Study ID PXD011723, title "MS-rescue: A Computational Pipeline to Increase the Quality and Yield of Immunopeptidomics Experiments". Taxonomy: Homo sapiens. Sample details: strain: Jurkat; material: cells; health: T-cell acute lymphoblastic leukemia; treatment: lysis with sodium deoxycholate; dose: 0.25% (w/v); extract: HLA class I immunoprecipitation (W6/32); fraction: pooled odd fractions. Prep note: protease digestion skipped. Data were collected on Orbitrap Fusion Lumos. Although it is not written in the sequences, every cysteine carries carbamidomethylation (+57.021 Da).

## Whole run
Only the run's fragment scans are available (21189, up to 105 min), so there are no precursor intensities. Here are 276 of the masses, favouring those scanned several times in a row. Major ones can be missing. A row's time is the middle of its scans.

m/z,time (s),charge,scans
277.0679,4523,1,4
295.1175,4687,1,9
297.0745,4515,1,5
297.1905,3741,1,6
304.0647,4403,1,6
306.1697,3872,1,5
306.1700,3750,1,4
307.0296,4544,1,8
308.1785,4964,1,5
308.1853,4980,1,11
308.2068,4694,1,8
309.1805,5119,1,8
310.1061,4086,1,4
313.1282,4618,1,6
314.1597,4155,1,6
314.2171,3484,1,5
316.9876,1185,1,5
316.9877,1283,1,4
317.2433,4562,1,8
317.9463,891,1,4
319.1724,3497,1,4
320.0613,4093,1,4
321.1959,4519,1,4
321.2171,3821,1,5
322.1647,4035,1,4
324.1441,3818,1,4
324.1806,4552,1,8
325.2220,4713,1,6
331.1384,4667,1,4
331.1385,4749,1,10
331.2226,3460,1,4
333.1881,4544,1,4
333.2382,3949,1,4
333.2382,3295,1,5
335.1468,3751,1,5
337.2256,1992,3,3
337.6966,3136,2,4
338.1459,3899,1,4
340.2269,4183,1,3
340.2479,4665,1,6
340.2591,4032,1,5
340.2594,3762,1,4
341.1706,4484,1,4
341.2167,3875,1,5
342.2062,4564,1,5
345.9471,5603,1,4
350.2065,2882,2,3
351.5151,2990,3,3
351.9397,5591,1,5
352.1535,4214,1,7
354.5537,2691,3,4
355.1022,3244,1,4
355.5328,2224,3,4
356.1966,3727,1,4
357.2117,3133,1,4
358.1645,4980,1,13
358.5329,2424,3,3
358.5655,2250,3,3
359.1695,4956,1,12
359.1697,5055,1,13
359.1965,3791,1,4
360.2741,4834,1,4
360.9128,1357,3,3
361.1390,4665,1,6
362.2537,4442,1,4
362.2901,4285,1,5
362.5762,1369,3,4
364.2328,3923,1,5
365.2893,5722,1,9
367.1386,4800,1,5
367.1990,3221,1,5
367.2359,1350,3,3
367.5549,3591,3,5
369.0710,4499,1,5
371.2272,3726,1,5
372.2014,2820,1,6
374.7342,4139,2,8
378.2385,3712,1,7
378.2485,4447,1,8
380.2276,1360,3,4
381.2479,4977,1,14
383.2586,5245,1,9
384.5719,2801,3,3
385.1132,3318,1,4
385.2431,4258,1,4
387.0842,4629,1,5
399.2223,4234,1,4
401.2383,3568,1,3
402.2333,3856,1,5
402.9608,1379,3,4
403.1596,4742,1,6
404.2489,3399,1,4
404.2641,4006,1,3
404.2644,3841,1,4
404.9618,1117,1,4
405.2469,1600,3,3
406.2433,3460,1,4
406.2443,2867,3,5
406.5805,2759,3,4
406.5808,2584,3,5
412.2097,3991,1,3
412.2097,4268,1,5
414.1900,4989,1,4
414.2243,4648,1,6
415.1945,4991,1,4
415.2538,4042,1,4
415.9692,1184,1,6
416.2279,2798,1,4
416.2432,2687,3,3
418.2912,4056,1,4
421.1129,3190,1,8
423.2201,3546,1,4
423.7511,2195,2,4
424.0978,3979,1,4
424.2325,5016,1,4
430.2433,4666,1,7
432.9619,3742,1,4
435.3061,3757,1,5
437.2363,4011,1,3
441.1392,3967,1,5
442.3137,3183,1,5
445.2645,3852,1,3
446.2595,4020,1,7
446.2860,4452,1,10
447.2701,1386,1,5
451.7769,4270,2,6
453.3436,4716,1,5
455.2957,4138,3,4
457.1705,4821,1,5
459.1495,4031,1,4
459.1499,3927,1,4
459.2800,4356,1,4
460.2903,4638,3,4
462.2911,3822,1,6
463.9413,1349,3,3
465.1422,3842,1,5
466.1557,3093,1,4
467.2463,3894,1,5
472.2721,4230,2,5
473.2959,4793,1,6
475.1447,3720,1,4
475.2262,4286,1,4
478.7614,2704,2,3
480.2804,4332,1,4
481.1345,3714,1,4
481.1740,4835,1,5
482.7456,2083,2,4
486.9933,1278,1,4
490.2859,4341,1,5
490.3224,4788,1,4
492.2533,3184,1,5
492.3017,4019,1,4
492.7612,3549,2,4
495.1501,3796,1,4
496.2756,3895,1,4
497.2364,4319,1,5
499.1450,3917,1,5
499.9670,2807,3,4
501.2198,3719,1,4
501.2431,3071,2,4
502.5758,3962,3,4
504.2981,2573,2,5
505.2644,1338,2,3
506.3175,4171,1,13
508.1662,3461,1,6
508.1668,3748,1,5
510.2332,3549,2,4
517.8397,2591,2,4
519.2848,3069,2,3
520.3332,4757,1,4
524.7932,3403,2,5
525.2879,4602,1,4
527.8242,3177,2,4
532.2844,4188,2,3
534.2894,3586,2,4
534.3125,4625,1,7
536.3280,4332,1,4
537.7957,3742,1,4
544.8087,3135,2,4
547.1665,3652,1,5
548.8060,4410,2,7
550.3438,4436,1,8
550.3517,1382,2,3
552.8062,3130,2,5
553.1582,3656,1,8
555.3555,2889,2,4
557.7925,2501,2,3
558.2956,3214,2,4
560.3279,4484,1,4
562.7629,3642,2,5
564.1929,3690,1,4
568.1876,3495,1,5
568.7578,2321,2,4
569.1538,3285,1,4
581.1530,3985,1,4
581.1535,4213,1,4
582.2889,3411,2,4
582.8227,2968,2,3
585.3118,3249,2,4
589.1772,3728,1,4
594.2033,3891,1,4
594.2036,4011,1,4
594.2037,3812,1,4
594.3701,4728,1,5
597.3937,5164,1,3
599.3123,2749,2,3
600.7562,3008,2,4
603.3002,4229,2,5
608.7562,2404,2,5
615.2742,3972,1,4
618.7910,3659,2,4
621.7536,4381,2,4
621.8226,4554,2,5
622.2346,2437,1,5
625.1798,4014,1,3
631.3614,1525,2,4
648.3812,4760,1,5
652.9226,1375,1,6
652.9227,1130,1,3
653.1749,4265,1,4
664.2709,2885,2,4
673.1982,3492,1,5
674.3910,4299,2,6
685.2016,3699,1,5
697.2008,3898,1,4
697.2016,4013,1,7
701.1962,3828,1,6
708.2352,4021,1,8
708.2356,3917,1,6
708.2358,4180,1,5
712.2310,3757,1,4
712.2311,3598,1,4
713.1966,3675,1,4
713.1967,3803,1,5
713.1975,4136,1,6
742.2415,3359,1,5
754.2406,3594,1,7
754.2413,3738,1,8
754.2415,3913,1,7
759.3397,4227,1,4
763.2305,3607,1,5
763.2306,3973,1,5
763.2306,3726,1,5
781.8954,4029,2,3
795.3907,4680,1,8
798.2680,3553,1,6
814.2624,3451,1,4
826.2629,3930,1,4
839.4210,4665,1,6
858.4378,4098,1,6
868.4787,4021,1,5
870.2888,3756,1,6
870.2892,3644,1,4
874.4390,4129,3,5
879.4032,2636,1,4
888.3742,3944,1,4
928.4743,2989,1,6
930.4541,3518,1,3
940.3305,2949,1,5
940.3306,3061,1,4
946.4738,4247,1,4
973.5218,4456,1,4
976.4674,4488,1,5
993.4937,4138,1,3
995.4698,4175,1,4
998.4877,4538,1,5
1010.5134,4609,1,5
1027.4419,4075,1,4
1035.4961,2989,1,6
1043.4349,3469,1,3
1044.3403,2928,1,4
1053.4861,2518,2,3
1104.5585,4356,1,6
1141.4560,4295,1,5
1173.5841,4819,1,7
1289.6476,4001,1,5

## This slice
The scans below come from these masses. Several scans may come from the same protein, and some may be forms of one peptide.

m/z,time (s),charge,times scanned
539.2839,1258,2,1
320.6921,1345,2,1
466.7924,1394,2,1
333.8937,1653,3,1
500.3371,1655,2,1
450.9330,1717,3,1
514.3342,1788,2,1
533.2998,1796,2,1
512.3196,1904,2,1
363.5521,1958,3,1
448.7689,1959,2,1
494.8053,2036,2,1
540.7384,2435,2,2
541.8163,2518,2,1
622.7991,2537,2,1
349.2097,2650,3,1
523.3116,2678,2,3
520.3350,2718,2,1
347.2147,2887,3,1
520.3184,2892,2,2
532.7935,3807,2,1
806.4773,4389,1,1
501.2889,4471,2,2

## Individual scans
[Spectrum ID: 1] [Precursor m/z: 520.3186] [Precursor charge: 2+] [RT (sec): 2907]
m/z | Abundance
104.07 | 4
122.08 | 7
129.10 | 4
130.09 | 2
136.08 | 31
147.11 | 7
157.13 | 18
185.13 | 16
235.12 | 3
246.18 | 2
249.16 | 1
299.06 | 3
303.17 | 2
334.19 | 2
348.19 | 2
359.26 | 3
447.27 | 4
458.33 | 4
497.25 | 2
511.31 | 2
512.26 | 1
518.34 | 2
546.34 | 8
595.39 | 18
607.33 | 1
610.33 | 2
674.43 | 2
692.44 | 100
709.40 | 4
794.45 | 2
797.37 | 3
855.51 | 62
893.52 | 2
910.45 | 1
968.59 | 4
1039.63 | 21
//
What each peak is: y1 +K at 147.11, y2 +V at 246.18, y3 +L at 359.26, y4 +V at 458.33, y5 +H at 595.39, y6 +P at 692.44, y7 +Y at 855.51, y8 +L at 968.59, b2 +AL at 185.13, b3 +Y at 348.19, b7 at 794.45, b8 +V at 893.52, b8++ at 447.27, y1-H2O at 129.10, y1-NH3 at 130.09, a2 at 157.13, parent-H2O++ at 511.31, parent at 1039.63, int PH at 235.12, int PHV at 334.19, int YPHV at 497.25, int PHVLV at 546.34, imm. Y at 136.08
Sequence: ALYPHVLVK
Conf.: high
Competing matches: n/a
Protein: Heterogeneous nuclear ribonucleoprotein U-like protein 1 (HNRNPUL1, Q9BUJ2)

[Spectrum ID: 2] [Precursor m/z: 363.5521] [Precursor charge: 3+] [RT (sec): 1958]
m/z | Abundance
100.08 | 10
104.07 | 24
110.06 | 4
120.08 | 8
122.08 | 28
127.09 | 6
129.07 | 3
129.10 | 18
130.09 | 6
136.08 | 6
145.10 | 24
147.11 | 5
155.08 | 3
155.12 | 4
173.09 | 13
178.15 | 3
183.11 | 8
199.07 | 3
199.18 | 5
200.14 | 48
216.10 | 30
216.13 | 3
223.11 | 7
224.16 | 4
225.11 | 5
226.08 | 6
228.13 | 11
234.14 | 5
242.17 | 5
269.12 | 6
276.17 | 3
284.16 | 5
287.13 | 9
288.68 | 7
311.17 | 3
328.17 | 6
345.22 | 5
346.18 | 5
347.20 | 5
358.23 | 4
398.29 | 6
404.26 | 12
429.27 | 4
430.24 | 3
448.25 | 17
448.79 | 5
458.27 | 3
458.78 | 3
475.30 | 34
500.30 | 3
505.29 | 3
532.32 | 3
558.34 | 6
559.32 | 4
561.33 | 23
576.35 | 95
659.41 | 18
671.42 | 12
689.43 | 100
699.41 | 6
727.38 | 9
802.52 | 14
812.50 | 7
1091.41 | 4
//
What each peak is: y1 +K at 147.11, y3 +TR at 404.26, y4 +A at 475.30, y5 +T at 576.35, y5++ at 288.68, y6 +L at 689.43, y6++ at 345.22, y7 +I at 802.52, y8++ +N at 458.78, b2 +AT at 173.09, b3 +N at 287.13, y1-H2O at 129.10, y1-NH3 at 130.09, y4-NH3 at 458.27, y5-H2O at 558.34, y5-NH3 at 559.32, y6-H2O at 671.42, y9-H2O++ at 500.30, b2-H2O at 155.08, b3-H2O at 269.12, a2 at 145.10, int NI-CO at 200.14, int TN at 216.10, int NI at 228.13, int TATR at 430.24
Sequence: ATNILTATRK
Conf.: high
Competing matches: n/a
Protein: Arf-GAP with coiled-coil, ANK repeat and PH domain-containing protein 2 (ACAP2, Q15057)

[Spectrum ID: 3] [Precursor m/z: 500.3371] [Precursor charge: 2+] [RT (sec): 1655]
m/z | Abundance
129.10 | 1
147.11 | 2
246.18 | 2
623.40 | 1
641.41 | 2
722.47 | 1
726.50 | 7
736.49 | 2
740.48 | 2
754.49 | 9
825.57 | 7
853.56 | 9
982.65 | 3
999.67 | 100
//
What each peak is: y1 +K at 147.11, y2 +V at 246.18, b6 at 641.41, b7 +I at 754.49, b8 +V at 853.56, y1-H2O at 129.10, b6-H2O at 623.40, b7-H2O at 736.49, a7 at 726.50, a8 at 825.57, parent at 999.67
Sequence: RVKGVTIVK
Conf.: fairly high
Competing matches: n/a
Protein: YEATS domain-containing protein 4 (YEATS4, O95619)

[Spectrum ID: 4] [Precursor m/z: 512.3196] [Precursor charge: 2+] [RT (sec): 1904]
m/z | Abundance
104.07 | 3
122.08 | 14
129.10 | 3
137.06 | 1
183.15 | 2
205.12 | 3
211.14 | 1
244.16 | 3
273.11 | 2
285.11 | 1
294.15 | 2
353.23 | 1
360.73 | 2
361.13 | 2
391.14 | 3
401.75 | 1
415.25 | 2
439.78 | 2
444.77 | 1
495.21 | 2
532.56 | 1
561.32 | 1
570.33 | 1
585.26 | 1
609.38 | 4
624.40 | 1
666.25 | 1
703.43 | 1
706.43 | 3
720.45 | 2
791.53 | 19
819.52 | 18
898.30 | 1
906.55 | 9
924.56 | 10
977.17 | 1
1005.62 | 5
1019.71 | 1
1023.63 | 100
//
What each peak is: y2 +SV at 205.12, y4 +PI at 415.25, y8 at 924.56, b3 +VPR at 353.23, b5 +KQ at 609.38, b6 +P at 706.43, b7 +I at 819.52, b8 +S at 906.55, b7-NH3++ at 401.75, b8-H2O++ at 444.77, a7 at 791.53, parent at 1023.63, int PRKQPI at 720.45
Sequence: VPRKQPISV
Conf.: high
Competing matches: n/a
Protein: Tudor and KH domain-containing protein (TDRKH, Q9Y2W6)

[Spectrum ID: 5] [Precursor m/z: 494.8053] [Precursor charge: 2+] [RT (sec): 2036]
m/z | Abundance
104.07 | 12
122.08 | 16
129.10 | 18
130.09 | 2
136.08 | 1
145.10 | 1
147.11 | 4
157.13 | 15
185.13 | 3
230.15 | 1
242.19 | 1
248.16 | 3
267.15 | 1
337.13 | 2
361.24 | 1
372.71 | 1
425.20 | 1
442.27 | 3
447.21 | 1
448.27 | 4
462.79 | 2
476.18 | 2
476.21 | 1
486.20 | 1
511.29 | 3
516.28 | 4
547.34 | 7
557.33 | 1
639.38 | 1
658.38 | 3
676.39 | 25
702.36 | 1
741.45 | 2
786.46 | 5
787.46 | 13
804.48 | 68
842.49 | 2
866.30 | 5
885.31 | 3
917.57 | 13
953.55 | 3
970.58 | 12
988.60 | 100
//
What each peak is: y1 +K at 147.11, y2 +T at 248.16, y3 +L at 361.24, y4 +S at 448.27, y5 +V at 547.34, y6 +E at 676.39, y7 +K at 804.48, y8 +L at 917.57, b2 +AL at 185.13, b4 +KE at 442.27, b7 +VSL at 741.45, b8 +T at 842.49, y1-H2O at 129.10, y1-NH3 at 130.09, y2-H2O at 230.15, y6-H2O at 658.38, y7-NH3 at 787.46, a2 at 157.13, parent at 988.60, int LK at 242.19
Sequence: ALKEVSLTK
Conf.: high
Competing matches: n/a
Protein: Protein SHQ1 homolog (SHQ1, Q6PI26)

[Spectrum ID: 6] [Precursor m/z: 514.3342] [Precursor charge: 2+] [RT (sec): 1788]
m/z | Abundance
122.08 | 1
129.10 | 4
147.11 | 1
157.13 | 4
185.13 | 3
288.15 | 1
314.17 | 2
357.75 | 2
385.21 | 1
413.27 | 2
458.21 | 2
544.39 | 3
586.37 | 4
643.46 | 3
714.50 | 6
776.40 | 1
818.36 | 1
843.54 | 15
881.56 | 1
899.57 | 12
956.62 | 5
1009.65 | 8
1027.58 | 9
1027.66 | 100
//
What each peak is: y1 +K at 147.11, y4 +KRL at 544.39, y5 +V at 643.46, y6 +A at 714.50, y6++ at 357.75, y7 +E at 843.54, y8 +L at 956.62, b2 +AL at 185.13, b3 +E at 314.17, b4 +A at 385.21, b8 at 881.56, y1-H2O at 129.10, y7-H2O++ at 413.27, a2 at 157.13, parent at 1027.66
Sequence: ALEAVKRLK
Conf.: high
Competing matches: n/a
Protein: Structural maintenance of chromosomes protein 2 (SMC2, O95347)

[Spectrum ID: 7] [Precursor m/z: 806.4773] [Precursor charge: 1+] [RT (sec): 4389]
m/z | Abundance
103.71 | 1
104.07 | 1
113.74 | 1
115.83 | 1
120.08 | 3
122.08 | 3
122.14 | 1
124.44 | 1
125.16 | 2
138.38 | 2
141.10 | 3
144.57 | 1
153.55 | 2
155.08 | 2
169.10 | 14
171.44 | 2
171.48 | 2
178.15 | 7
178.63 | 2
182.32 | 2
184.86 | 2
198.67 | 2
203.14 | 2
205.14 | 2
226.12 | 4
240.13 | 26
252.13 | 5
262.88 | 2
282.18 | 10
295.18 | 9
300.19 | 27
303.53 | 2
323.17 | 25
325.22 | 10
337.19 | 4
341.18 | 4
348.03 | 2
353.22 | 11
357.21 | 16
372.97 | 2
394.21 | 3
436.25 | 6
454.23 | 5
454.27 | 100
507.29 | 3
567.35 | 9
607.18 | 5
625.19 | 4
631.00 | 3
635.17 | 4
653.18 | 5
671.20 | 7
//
What each peak is: y2 +AL at 203.14, y3 +P at 300.19, y4 +G at 357.21, y5 +P at 454.27, y6 +L at 567.35, b2 +AP at 169.10, b3 +A at 240.13, b4 +L at 353.22, b6 +PG at 507.29, y3-H2O at 282.18, a2 at 141.10, a4 at 325.22, int PG at 155.08, int GPA at 226.12, int PGP at 252.13, int PGPA at 323.17, int PALPG at 436.25
Sequence: APALPGPAL
Conf.: high
Competing matches: n/a
Protein: Eukaryotic translation initiation factor 3 subunit F (EIF3F, O00303)

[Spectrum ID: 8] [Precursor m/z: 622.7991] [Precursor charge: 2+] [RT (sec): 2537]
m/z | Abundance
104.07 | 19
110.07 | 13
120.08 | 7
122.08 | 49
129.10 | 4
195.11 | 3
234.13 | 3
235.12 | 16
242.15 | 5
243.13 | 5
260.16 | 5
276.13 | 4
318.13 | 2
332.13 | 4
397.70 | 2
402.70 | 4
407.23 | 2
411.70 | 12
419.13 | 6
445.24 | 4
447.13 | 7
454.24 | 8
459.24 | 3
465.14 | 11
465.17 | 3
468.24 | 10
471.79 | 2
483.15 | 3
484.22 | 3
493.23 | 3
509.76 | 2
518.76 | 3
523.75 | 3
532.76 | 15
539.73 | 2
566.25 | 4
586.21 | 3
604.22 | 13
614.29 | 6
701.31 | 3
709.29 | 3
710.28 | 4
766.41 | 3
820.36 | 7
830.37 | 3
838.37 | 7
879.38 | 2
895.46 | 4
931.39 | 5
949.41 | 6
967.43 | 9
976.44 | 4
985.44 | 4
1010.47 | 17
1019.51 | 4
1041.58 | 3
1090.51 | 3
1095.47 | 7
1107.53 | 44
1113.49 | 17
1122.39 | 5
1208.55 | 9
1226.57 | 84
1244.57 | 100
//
What each peak is: y2 +QL at 260.16, y3 +F at 407.23, y7 at 766.41, y8 +E at 895.46, y9 +D at 1010.47, y10 +P at 1107.53, b2 +HP at 235.12, b7 at 710.28, b8 +K at 838.37, b9 +F at 985.44, b9++ at 493.23, b10 +Q at 1113.49, y2-H2O at 242.15, y2-NH3 at 243.13, y10-NH3 at 1090.51, b3-H2O at 332.13, b8-H2O at 820.36, b9-H2O at 967.43, b9-H2O++ at 484.22, b10-H2O at 1095.47, parent-NH3++ at 614.29, imm. H at 110.07, imm. F at 120.08
Sequence: HPDESGSKFQL
Conf.: high
Competing matches: n/a
Protein: DNA polymerase epsilon subunit 2 (POLE2, P56282)

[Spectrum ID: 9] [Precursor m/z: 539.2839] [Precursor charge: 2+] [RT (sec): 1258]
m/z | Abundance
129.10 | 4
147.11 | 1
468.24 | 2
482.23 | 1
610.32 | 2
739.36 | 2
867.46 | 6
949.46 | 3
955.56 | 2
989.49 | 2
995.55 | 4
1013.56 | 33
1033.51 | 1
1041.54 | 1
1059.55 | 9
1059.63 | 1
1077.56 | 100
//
What each peak is: y1 +K at 147.11, y4 +STM[Oxidation] at 482.23, y5 +K at 610.32, y6 +E at 739.36, y7 +K at 867.46, b4 at 468.24, y1-H2O at 129.10, parent at 1077.56
Sequence: [Gln->pyro-Glu]-QVKEKSTM[Oxidation]K
Conf.: fairly high
Competing matches: n/a
Protein: 1-phosphatidylinositol 3-phosphate 5-kinase (PIKFYVE, Q9Y2I7)

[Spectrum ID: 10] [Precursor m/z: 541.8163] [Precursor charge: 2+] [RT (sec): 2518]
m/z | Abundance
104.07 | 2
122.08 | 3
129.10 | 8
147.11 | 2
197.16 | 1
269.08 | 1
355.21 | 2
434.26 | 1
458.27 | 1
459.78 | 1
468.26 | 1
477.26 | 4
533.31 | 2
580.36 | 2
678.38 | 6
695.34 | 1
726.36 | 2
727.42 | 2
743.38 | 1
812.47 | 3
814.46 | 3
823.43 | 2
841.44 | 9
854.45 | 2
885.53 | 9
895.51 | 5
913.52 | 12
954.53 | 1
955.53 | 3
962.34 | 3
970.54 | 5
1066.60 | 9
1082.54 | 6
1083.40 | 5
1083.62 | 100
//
What each peak is: y1 +K at 147.11, y6 at 678.38, y7 +Y at 841.44, y8 +I at 954.53, b7 at 823.43, y1-H2O at 129.10
Sequence: KIYPSAYIK
Conf.: fairly high
Competing matches: n/a
Protein: Mothers against decapentaplegic homolog 4 (SMAD4, Q13485)

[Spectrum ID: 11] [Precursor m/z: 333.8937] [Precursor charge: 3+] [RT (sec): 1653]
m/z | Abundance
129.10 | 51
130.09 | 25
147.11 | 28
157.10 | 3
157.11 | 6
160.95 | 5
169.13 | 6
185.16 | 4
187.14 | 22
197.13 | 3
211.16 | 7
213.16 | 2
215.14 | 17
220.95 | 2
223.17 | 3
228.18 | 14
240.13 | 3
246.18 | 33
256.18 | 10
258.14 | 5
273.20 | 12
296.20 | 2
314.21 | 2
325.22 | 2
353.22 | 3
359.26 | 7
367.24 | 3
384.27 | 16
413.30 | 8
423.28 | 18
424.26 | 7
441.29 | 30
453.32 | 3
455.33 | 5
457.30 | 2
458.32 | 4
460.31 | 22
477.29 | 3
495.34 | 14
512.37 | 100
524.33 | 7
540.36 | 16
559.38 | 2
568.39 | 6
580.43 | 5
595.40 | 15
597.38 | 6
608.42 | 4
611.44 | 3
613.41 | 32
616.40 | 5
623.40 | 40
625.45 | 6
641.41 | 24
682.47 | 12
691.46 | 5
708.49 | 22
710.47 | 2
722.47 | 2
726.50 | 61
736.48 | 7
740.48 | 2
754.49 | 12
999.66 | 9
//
Same neutral mass as scan 3, in a different charge state and at about the same time. The peaks in common include scan 3's b6, b7, y1 and y2.
What each peak is: y1 +K at 147.11, y2 +V at 246.18, y3 +I at 359.26, y4 +T at 460.31, y5 +V at 559.38, y6 +G at 616.40, b2 +RV at 256.18, b3 +K at 384.27, b4 +G at 441.29, b5 +V at 540.36, b6 +T at 641.41, b7 +I at 754.49, y1-H2O at 129.10, y1-NH3 at 130.09, b3-NH3 at 367.24, b4-H2O at 423.28, b4-NH3 at 424.26, b6-H2O at 623.40, b7-H2O at 736.48, a2 at 228.18, a4 at 413.30, a5 at 512.37, a6 at 613.41, a7 at 726.50, parent at 999.66, int GV at 157.10, int IV-CO at 185.16, int TI-CO at 187.14, int TI-H2O at 197.13, int IV at 213.16, int TI at 215.14, int GVT-H2O at 240.13, int GVT at 258.14, int VTI-H2O at 296.20, int VTI at 314.21
Sequence: RVKGVTIVK
Conf.: high
Competing matches: n/a
Protein: YEATS domain-containing protein 4 (YEATS4, O95619)

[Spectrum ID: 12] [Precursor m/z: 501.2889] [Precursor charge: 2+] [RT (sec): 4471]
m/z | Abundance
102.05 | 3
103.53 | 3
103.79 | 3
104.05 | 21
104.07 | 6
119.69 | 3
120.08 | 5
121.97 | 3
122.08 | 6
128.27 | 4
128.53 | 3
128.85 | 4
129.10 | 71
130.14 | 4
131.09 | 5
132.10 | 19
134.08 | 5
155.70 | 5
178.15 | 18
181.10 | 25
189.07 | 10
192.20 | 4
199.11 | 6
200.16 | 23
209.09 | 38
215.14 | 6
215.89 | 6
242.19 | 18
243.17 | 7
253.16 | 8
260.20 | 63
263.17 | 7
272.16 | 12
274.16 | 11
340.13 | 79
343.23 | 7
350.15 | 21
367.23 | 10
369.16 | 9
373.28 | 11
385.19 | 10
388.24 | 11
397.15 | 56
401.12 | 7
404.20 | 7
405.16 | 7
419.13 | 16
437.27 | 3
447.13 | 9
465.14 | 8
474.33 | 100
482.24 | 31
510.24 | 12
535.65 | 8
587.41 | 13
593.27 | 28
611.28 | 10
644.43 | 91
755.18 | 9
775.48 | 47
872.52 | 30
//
What each peak is: y1 +L at 132.10, y2 +K at 260.20, y3 +L at 373.28, y4 +T at 474.33, y5 +I at 587.41, y6 +G at 644.43, y7 +M at 775.48, y7++ at 388.24, y8 +P at 872.52, y2-H2O at 242.19, y2-NH3 at 243.17, b2-H2O at 209.09, b3-H2O at 340.13, b4-H2O at 397.15, b5-H2O at 510.24, b6-H2O at 611.28, a1 at 102.05, a2 at 199.11, int MG at 189.07, int IT at 215.14, int GIT at 272.16, int TLK at 343.23, imm. M at 104.05
Sequence: EPMGITLKL
Conf.: high
Competing matches: n/a
Protein: 55 kDa erythrocyte membrane protein (MPP1, Q00013)

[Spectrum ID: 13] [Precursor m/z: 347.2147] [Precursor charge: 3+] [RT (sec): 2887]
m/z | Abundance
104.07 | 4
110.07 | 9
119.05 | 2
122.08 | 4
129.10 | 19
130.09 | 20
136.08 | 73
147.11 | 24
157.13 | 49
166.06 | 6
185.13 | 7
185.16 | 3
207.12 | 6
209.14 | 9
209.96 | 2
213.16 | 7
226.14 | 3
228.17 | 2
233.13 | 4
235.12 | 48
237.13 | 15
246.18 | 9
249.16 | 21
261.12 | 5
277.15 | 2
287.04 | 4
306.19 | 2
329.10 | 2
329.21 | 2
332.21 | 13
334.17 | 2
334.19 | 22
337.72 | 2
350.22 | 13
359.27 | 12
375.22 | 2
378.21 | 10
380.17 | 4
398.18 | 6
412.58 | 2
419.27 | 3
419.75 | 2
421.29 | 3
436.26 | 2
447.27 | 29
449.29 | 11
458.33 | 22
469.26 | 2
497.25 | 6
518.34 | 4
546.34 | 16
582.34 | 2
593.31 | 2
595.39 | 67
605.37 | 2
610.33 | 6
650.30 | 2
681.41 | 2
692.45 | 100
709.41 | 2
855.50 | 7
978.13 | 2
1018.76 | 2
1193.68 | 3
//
Same neutral mass as scan 1, at another charge and at about the same time. The peaks in common include that scan's b8++, y1, y2, y3, y4, y5, y6 and y7.
What each peak is: y1 +K at 147.11, y2 +V at 246.18, y3 +L at 359.27, y4 +V at 458.33, y5 +H at 595.39, y6 +P at 692.45, y7 +Y at 855.50, b2 +AL at 185.13, b8++ at 447.27, y1-H2O at 129.10, y1-NH3 at 130.09, y2-H2O at 228.17, y7-NH3++ at 419.75, a2 at 157.13, int VL-CO at 185.16, int PH-CO at 207.12, int HV-CO at 209.14, int VL at 213.16, int YP-CO at 233.13, int PH at 235.12, int HV at 237.13, int LY-CO at 249.16, int YP at 261.12, int LY at 277.15, int PHV at 334.19, int HVL at 350.22, int YPH at 398.18, int HVLV at 449.29, int YPHV at 497.25, int PHVLV at 546.34, imm. H at 110.07, imm. Y at 136.08
Sequence: ALYPHVLVK
Conf.: high
Competing matches: n/a
Protein: Heterogeneous nuclear ribonucleoprotein U-like protein 1 (HNRNPUL1, Q9BUJ2)

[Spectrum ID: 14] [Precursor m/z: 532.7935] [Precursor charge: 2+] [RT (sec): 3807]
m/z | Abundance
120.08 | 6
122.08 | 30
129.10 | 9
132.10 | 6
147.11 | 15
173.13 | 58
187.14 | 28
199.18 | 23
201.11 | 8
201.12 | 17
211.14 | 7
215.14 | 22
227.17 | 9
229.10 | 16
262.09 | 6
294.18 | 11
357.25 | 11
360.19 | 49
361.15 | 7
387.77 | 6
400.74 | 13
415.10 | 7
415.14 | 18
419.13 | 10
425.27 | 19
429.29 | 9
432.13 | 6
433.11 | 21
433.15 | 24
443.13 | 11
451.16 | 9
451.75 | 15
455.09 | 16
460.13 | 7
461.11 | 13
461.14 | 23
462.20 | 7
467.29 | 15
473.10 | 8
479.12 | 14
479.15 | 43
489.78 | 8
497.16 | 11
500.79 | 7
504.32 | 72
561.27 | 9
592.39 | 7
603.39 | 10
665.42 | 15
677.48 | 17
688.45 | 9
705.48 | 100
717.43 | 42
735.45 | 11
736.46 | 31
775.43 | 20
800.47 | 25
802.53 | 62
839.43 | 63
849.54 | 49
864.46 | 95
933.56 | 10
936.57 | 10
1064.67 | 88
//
What each peak is: y1 +K at 147.11, y2 +F at 294.18, y4 +PL at 504.32, y5 +V at 603.39, y6 +N at 717.43, y7 +M[Oxidation] at 864.46, b2 +SL at 201.12, b4 +M[Oxidation]N at 462.20, b5 +V at 561.27, y1-H2O at 129.10, y7-CH4SO at 800.47, a2 at 173.13, parent-CH4SO++ at 500.79, int M[Oxidation]NV at 361.15, imm. F at 120.08
Sequence: SLM[Oxidation]NVPLFK
Conf.: high
Competing matches: n/a
Protein: Transcription elongation factor, mitochondrial (TEFM, Q96QE5)

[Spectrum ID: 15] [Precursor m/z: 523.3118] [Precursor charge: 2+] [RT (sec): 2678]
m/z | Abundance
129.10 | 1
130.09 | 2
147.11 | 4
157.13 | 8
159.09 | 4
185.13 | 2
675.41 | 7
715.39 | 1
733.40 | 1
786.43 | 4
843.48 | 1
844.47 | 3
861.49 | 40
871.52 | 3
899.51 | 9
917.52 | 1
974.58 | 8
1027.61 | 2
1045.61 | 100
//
What each peak is: y1 +K at 147.11, y6 at 675.41, y7 +W at 861.49, y8 +L at 974.58, b2 +AL at 185.13, b7 at 786.43, b8 +L at 899.51, y1-H2O at 129.10, y1-NH3 at 130.09, y7-H2O at 843.48, y7-NH3 at 844.47, a2 at 157.13, a8 at 871.52, parent at 1045.61, imm. W at 159.09
Sequence: ALWGRTTLK
Conf.: high
Competing matches: n/a
Protein: Small ribosomal subunit protein mS29 (DAP3, P51398)

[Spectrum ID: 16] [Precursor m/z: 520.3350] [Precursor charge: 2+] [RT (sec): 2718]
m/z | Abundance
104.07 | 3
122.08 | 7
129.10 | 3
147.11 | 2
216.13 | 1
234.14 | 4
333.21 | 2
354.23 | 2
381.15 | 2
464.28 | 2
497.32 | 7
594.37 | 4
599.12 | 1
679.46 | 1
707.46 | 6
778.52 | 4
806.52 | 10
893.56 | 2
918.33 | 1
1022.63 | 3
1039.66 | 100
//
What each peak is: y1 +K at 147.11, y2 +S at 234.14, y3 +V at 333.21, b4 at 497.32, b5 +P at 594.37, b6 +L at 707.46, b6++ at 354.23, b7 +V at 806.52, b8 +S at 893.56, y1-H2O at 129.10, y2-H2O at 216.13, a6 at 679.46, a7 at 778.52, parent at 1039.66
Sequence: RLLNPLVSK
Conf.: high
Competing matches: n/a
Protein: Nucleolar protein 10 (NOL10, Q9BSC4)

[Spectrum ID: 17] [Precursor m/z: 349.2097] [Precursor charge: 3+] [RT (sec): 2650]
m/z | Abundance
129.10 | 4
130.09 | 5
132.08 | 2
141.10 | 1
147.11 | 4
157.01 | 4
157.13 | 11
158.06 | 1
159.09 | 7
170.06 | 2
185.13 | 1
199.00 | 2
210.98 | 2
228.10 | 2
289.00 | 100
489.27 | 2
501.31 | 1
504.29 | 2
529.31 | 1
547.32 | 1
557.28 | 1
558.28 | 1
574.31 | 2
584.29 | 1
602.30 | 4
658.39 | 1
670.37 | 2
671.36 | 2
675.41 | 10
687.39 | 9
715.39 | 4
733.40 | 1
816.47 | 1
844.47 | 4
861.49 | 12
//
The same neutral mass as scan 15, in a different charge state and at about the same time. Recurring here: that scan's b2, y1, y6 and y7.
What each peak is: y1 +K at 147.11, y6 at 675.41, y7 +W at 861.49, b2 +AL at 185.13, y1-H2O at 129.10, y1-NH3 at 130.09, y6-NH3 at 658.39, y7-NH3 at 844.47, a2 at 157.13, imm. W at 159.09
Sequence: ALWGRTTLK
Conf.: fairly high
Competing matches: n/a
Protein: Small ribosomal subunit protein mS29 (DAP3, P51398)

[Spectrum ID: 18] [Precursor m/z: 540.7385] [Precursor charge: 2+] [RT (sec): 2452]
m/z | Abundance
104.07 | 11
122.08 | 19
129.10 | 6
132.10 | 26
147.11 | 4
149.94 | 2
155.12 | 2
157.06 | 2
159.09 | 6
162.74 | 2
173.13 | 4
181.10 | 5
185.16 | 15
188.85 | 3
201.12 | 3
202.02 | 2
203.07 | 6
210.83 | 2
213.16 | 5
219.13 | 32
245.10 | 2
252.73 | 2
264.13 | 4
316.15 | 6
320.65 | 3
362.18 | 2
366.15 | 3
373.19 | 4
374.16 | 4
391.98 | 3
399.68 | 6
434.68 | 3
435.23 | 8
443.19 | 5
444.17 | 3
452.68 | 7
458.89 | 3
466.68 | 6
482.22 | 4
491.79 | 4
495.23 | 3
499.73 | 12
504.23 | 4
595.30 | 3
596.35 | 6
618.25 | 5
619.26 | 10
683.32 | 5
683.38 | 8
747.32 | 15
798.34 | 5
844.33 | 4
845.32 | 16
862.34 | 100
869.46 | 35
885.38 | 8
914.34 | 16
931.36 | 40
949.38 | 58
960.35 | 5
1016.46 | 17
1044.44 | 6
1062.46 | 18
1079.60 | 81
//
What each peak is: y1 +L at 132.10, y2 +S at 219.13, b2 +M[Oxidation]P at 245.10, b3 +K at 373.19, b4 +M at 504.23, b5 +D at 619.26, b6 +Q at 747.32, b6++ at 374.16, b7 +D at 862.34, b8 +S at 949.38, y2-H2O at 201.12, y3-H2O at 316.15, b2-CH4SO at 181.10, b6-CH4SO at 683.32, b7-CH4SO at 798.34, b7-H2O at 844.33, b7-NH3 at 845.32, b8-CH4SO at 885.38, b8-H2O at 931.36, b8-NH3++ at 466.68, int DS at 203.07
Sequence: M[Oxidation]PKMDQDSL
Conf.: fairly high
Competing matches: n/a
Protein: Squalene synthase (FDFT1, P37268)

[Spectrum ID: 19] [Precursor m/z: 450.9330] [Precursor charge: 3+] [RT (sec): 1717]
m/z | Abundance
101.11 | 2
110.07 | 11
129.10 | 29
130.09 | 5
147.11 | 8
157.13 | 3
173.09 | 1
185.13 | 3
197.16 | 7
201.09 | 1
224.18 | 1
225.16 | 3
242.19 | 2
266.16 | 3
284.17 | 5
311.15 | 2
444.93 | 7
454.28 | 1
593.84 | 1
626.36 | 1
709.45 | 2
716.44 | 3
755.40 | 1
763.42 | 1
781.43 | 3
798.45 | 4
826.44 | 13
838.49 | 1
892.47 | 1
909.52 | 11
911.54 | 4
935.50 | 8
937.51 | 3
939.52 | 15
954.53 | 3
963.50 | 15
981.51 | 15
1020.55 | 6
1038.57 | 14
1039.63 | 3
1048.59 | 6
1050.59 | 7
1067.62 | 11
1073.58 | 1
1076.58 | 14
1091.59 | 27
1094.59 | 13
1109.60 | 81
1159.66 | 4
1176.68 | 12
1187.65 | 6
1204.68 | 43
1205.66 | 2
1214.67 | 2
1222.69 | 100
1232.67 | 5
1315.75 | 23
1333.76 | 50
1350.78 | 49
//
What each peak is: y1 +K at 147.11, y2 +H at 284.17, y4 +GL at 454.28, y6 +RV at 709.45, y7 +E at 838.49, y8 +A at 909.52, y9 +E at 1038.57, y10 +A at 1109.60, y11 +L at 1222.69, b2 +KL at 242.19, b7 at 798.45, b9 +VG at 954.53, b10 +L at 1067.62, b11 +H at 1204.68, y1-H2O at 129.10, y1-NH3 at 130.09, y2-H2O at 266.16, y9-H2O at 1020.55, y10-H2O at 1091.59, y11-NH3 at 1205.66, b2-H2O at 224.18, b2-NH3 at 225.16, b9-NH3 at 937.51, b10-NH3 at 1050.59, b11-NH3 at 1187.65, b11-H2O++ at 593.84, a1 at 101.11, a10 at 1039.63, a11 at 1176.68, parent-H2O+++ at 444.93, parent at 1350.78, int LA-CO at 157.13, int AE-CO at 173.09, int LA at 185.13, int AE at 201.09, imm. H at 110.07
Sequence: KLAEAERVGLHK
Conf.: high
Competing matches: n/a
Protein: DNA topoisomerase 2-alpha (TOP2A, P11388)

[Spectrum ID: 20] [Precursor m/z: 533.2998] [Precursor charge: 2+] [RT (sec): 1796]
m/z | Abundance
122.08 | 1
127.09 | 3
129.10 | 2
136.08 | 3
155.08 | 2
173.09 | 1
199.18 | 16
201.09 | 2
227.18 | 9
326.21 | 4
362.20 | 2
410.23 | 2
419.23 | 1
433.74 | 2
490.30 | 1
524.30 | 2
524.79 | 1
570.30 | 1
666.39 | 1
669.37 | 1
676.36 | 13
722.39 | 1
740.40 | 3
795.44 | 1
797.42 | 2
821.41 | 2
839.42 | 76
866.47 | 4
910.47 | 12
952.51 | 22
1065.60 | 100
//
What each peak is: y4 at 362.20, y5 +K at 490.30, y7 +GE at 676.36, y8 +Y at 839.42, y9 +L at 952.51, b2 +LL at 227.18, y1-H2O at 129.10, y8-H2O at 821.41, a2 at 199.18, parent-H2O++ at 524.30, parent-NH3++ at 524.79, parent at 1065.60, imm. Y at 136.08
Sequence: LLYGEKGTGK
Conf.: high
Competing matches: n/a
Protein: Small ribosomal subunit protein mS29 (DAP3, P51398)

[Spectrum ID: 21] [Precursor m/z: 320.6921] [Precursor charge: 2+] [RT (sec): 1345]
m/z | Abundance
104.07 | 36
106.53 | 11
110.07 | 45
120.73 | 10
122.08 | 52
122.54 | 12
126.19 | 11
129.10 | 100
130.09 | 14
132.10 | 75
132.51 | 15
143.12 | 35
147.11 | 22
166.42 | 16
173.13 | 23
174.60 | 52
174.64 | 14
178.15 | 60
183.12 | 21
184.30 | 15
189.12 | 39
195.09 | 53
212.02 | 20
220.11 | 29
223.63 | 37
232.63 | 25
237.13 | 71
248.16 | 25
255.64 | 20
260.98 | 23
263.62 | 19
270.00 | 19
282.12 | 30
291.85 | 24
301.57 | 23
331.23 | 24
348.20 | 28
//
What each peak is: no ion series assigned
Sequence: unknown

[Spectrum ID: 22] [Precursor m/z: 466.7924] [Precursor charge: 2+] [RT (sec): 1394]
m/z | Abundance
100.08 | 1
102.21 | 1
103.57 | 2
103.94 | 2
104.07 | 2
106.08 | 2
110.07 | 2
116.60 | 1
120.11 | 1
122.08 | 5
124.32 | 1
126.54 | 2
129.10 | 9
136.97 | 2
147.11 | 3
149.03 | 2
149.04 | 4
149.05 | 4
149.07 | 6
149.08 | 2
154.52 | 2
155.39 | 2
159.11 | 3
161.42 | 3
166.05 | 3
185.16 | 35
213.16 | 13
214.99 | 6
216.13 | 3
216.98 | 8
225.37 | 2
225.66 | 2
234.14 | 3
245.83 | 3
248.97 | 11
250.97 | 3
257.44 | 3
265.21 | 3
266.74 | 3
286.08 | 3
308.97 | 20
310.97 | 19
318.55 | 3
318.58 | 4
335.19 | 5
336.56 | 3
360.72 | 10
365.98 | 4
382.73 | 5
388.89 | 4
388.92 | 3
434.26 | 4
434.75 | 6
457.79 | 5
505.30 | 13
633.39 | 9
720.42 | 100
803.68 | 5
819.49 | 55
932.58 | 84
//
What each peak is: y1 +K at 147.11, y2 +S at 234.14, y3 +T at 335.19, y4 +V at 434.26, y5 +A at 505.30, y6 +K at 633.39, y7 +S at 720.42, y7++ at 360.72, y8 +V at 819.49, b2 +IV at 213.16, y1-H2O at 129.10, y2-H2O at 216.13, a2 at 185.16, parent-H2O++ at 457.79, parent at 932.58
Sequence: IVSKAVTSK
Conf.: high
Competing matches: n/a
Protein: DNA topoisomerase 2-alpha (TOP2A, P11388)

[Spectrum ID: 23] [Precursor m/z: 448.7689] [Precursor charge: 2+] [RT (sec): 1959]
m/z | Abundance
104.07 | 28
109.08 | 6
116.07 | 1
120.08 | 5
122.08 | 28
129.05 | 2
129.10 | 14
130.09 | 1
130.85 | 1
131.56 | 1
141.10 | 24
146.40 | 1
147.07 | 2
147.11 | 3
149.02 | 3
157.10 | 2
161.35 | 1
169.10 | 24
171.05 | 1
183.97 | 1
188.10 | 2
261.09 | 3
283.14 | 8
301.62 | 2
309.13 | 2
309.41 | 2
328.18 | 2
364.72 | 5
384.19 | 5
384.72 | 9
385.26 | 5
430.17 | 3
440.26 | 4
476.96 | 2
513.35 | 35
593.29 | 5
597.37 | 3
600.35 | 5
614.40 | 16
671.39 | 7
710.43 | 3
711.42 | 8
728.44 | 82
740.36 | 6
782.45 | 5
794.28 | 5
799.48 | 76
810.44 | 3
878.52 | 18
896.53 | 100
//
What each peak is: y1 +K at 147.11, y4 +PLR at 513.35, y5 +T at 614.40, y6 +N at 728.44, y6++ at 364.72, y7 +A at 799.48, b2 +PA at 169.10, b3 +N at 283.14, b4 +T at 384.19, y1-H2O at 129.10, y1-NH3 at 130.09, y5-NH3 at 597.37, y6-H2O at 710.43, y6-NH3 at 711.42, y7-NH3 at 782.45, a2 at 141.10, parent-NH3++ at 440.26, parent at 896.53
Sequence: PANTPLRK
Conf.: fairly high
Competing matches: n/a
Protein: Cell division cycle-associated protein 2 (CDCA2, Q69YH5)

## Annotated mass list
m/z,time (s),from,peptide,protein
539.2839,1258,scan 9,[Gln->pyro-Glu]-QVKEKSTM[Oxidation]K,PIKFYVE
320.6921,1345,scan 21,not assigned,-
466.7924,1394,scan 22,IVSKAVTSK,TOP2A
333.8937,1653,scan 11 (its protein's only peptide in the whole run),RVKGVTIVK,YEATS4 (rests on one peptide)
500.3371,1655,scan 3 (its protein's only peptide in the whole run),RVKGVTIVK,YEATS4 (rests on one peptide)
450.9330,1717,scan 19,KLAEAERVGLHK,TOP2A
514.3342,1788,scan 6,ALEAVKRLK,SMC2
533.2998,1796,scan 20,LLYGEKGTGK,DAP3
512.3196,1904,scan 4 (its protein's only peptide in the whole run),VPRKQPISV,TDRKH (rests on one peptide)
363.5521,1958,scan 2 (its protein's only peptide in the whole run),ATNILTATRK,ACAP2 (rests on one peptide)
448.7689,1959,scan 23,PANTPLRK,CDCA2
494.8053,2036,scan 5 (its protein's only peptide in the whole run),ALKEVSLTK,SHQ1 (rests on one peptide)
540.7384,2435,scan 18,M[Oxidation]PKMDQDSL,FDFT1
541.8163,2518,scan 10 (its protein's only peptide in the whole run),KIYPSAYIK,SMAD4 (rests on one peptide)
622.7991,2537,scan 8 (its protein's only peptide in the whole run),HPDESGSKFQL,POLE2 (rests on one peptide)
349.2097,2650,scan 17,ALWGRTTLK,DAP3
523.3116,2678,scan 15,ALWGRTTLK,DAP3
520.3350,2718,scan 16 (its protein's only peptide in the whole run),RLLNPLVSK,NOL10 (rests on one peptide)
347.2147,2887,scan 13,ALYPHVLVK,HNRNPUL1
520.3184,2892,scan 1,ALYPHVLVK,HNRNPUL1
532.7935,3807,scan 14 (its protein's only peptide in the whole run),SLM[Oxidation]NVPLFK,TEFM (rests on one peptide)
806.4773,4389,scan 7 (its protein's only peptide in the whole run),APALPGPAL,EIF3F (rests on one peptide)
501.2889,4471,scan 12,EPMGITLKL,MPP1

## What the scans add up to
- Scans 15, 17 and 20: 2 peptides of Small ribosomal subunit protein mS29 (DAP3, P51398). These scans cover residues 125-134 and 267-275 of its 398 residues.
- Scans 19 and 22: 2 peptides of DNA topoisomerase 2-alpha (TOP2A, P11388). These scans cover residues 976-987 and 1481-1489 of its 1531 residues.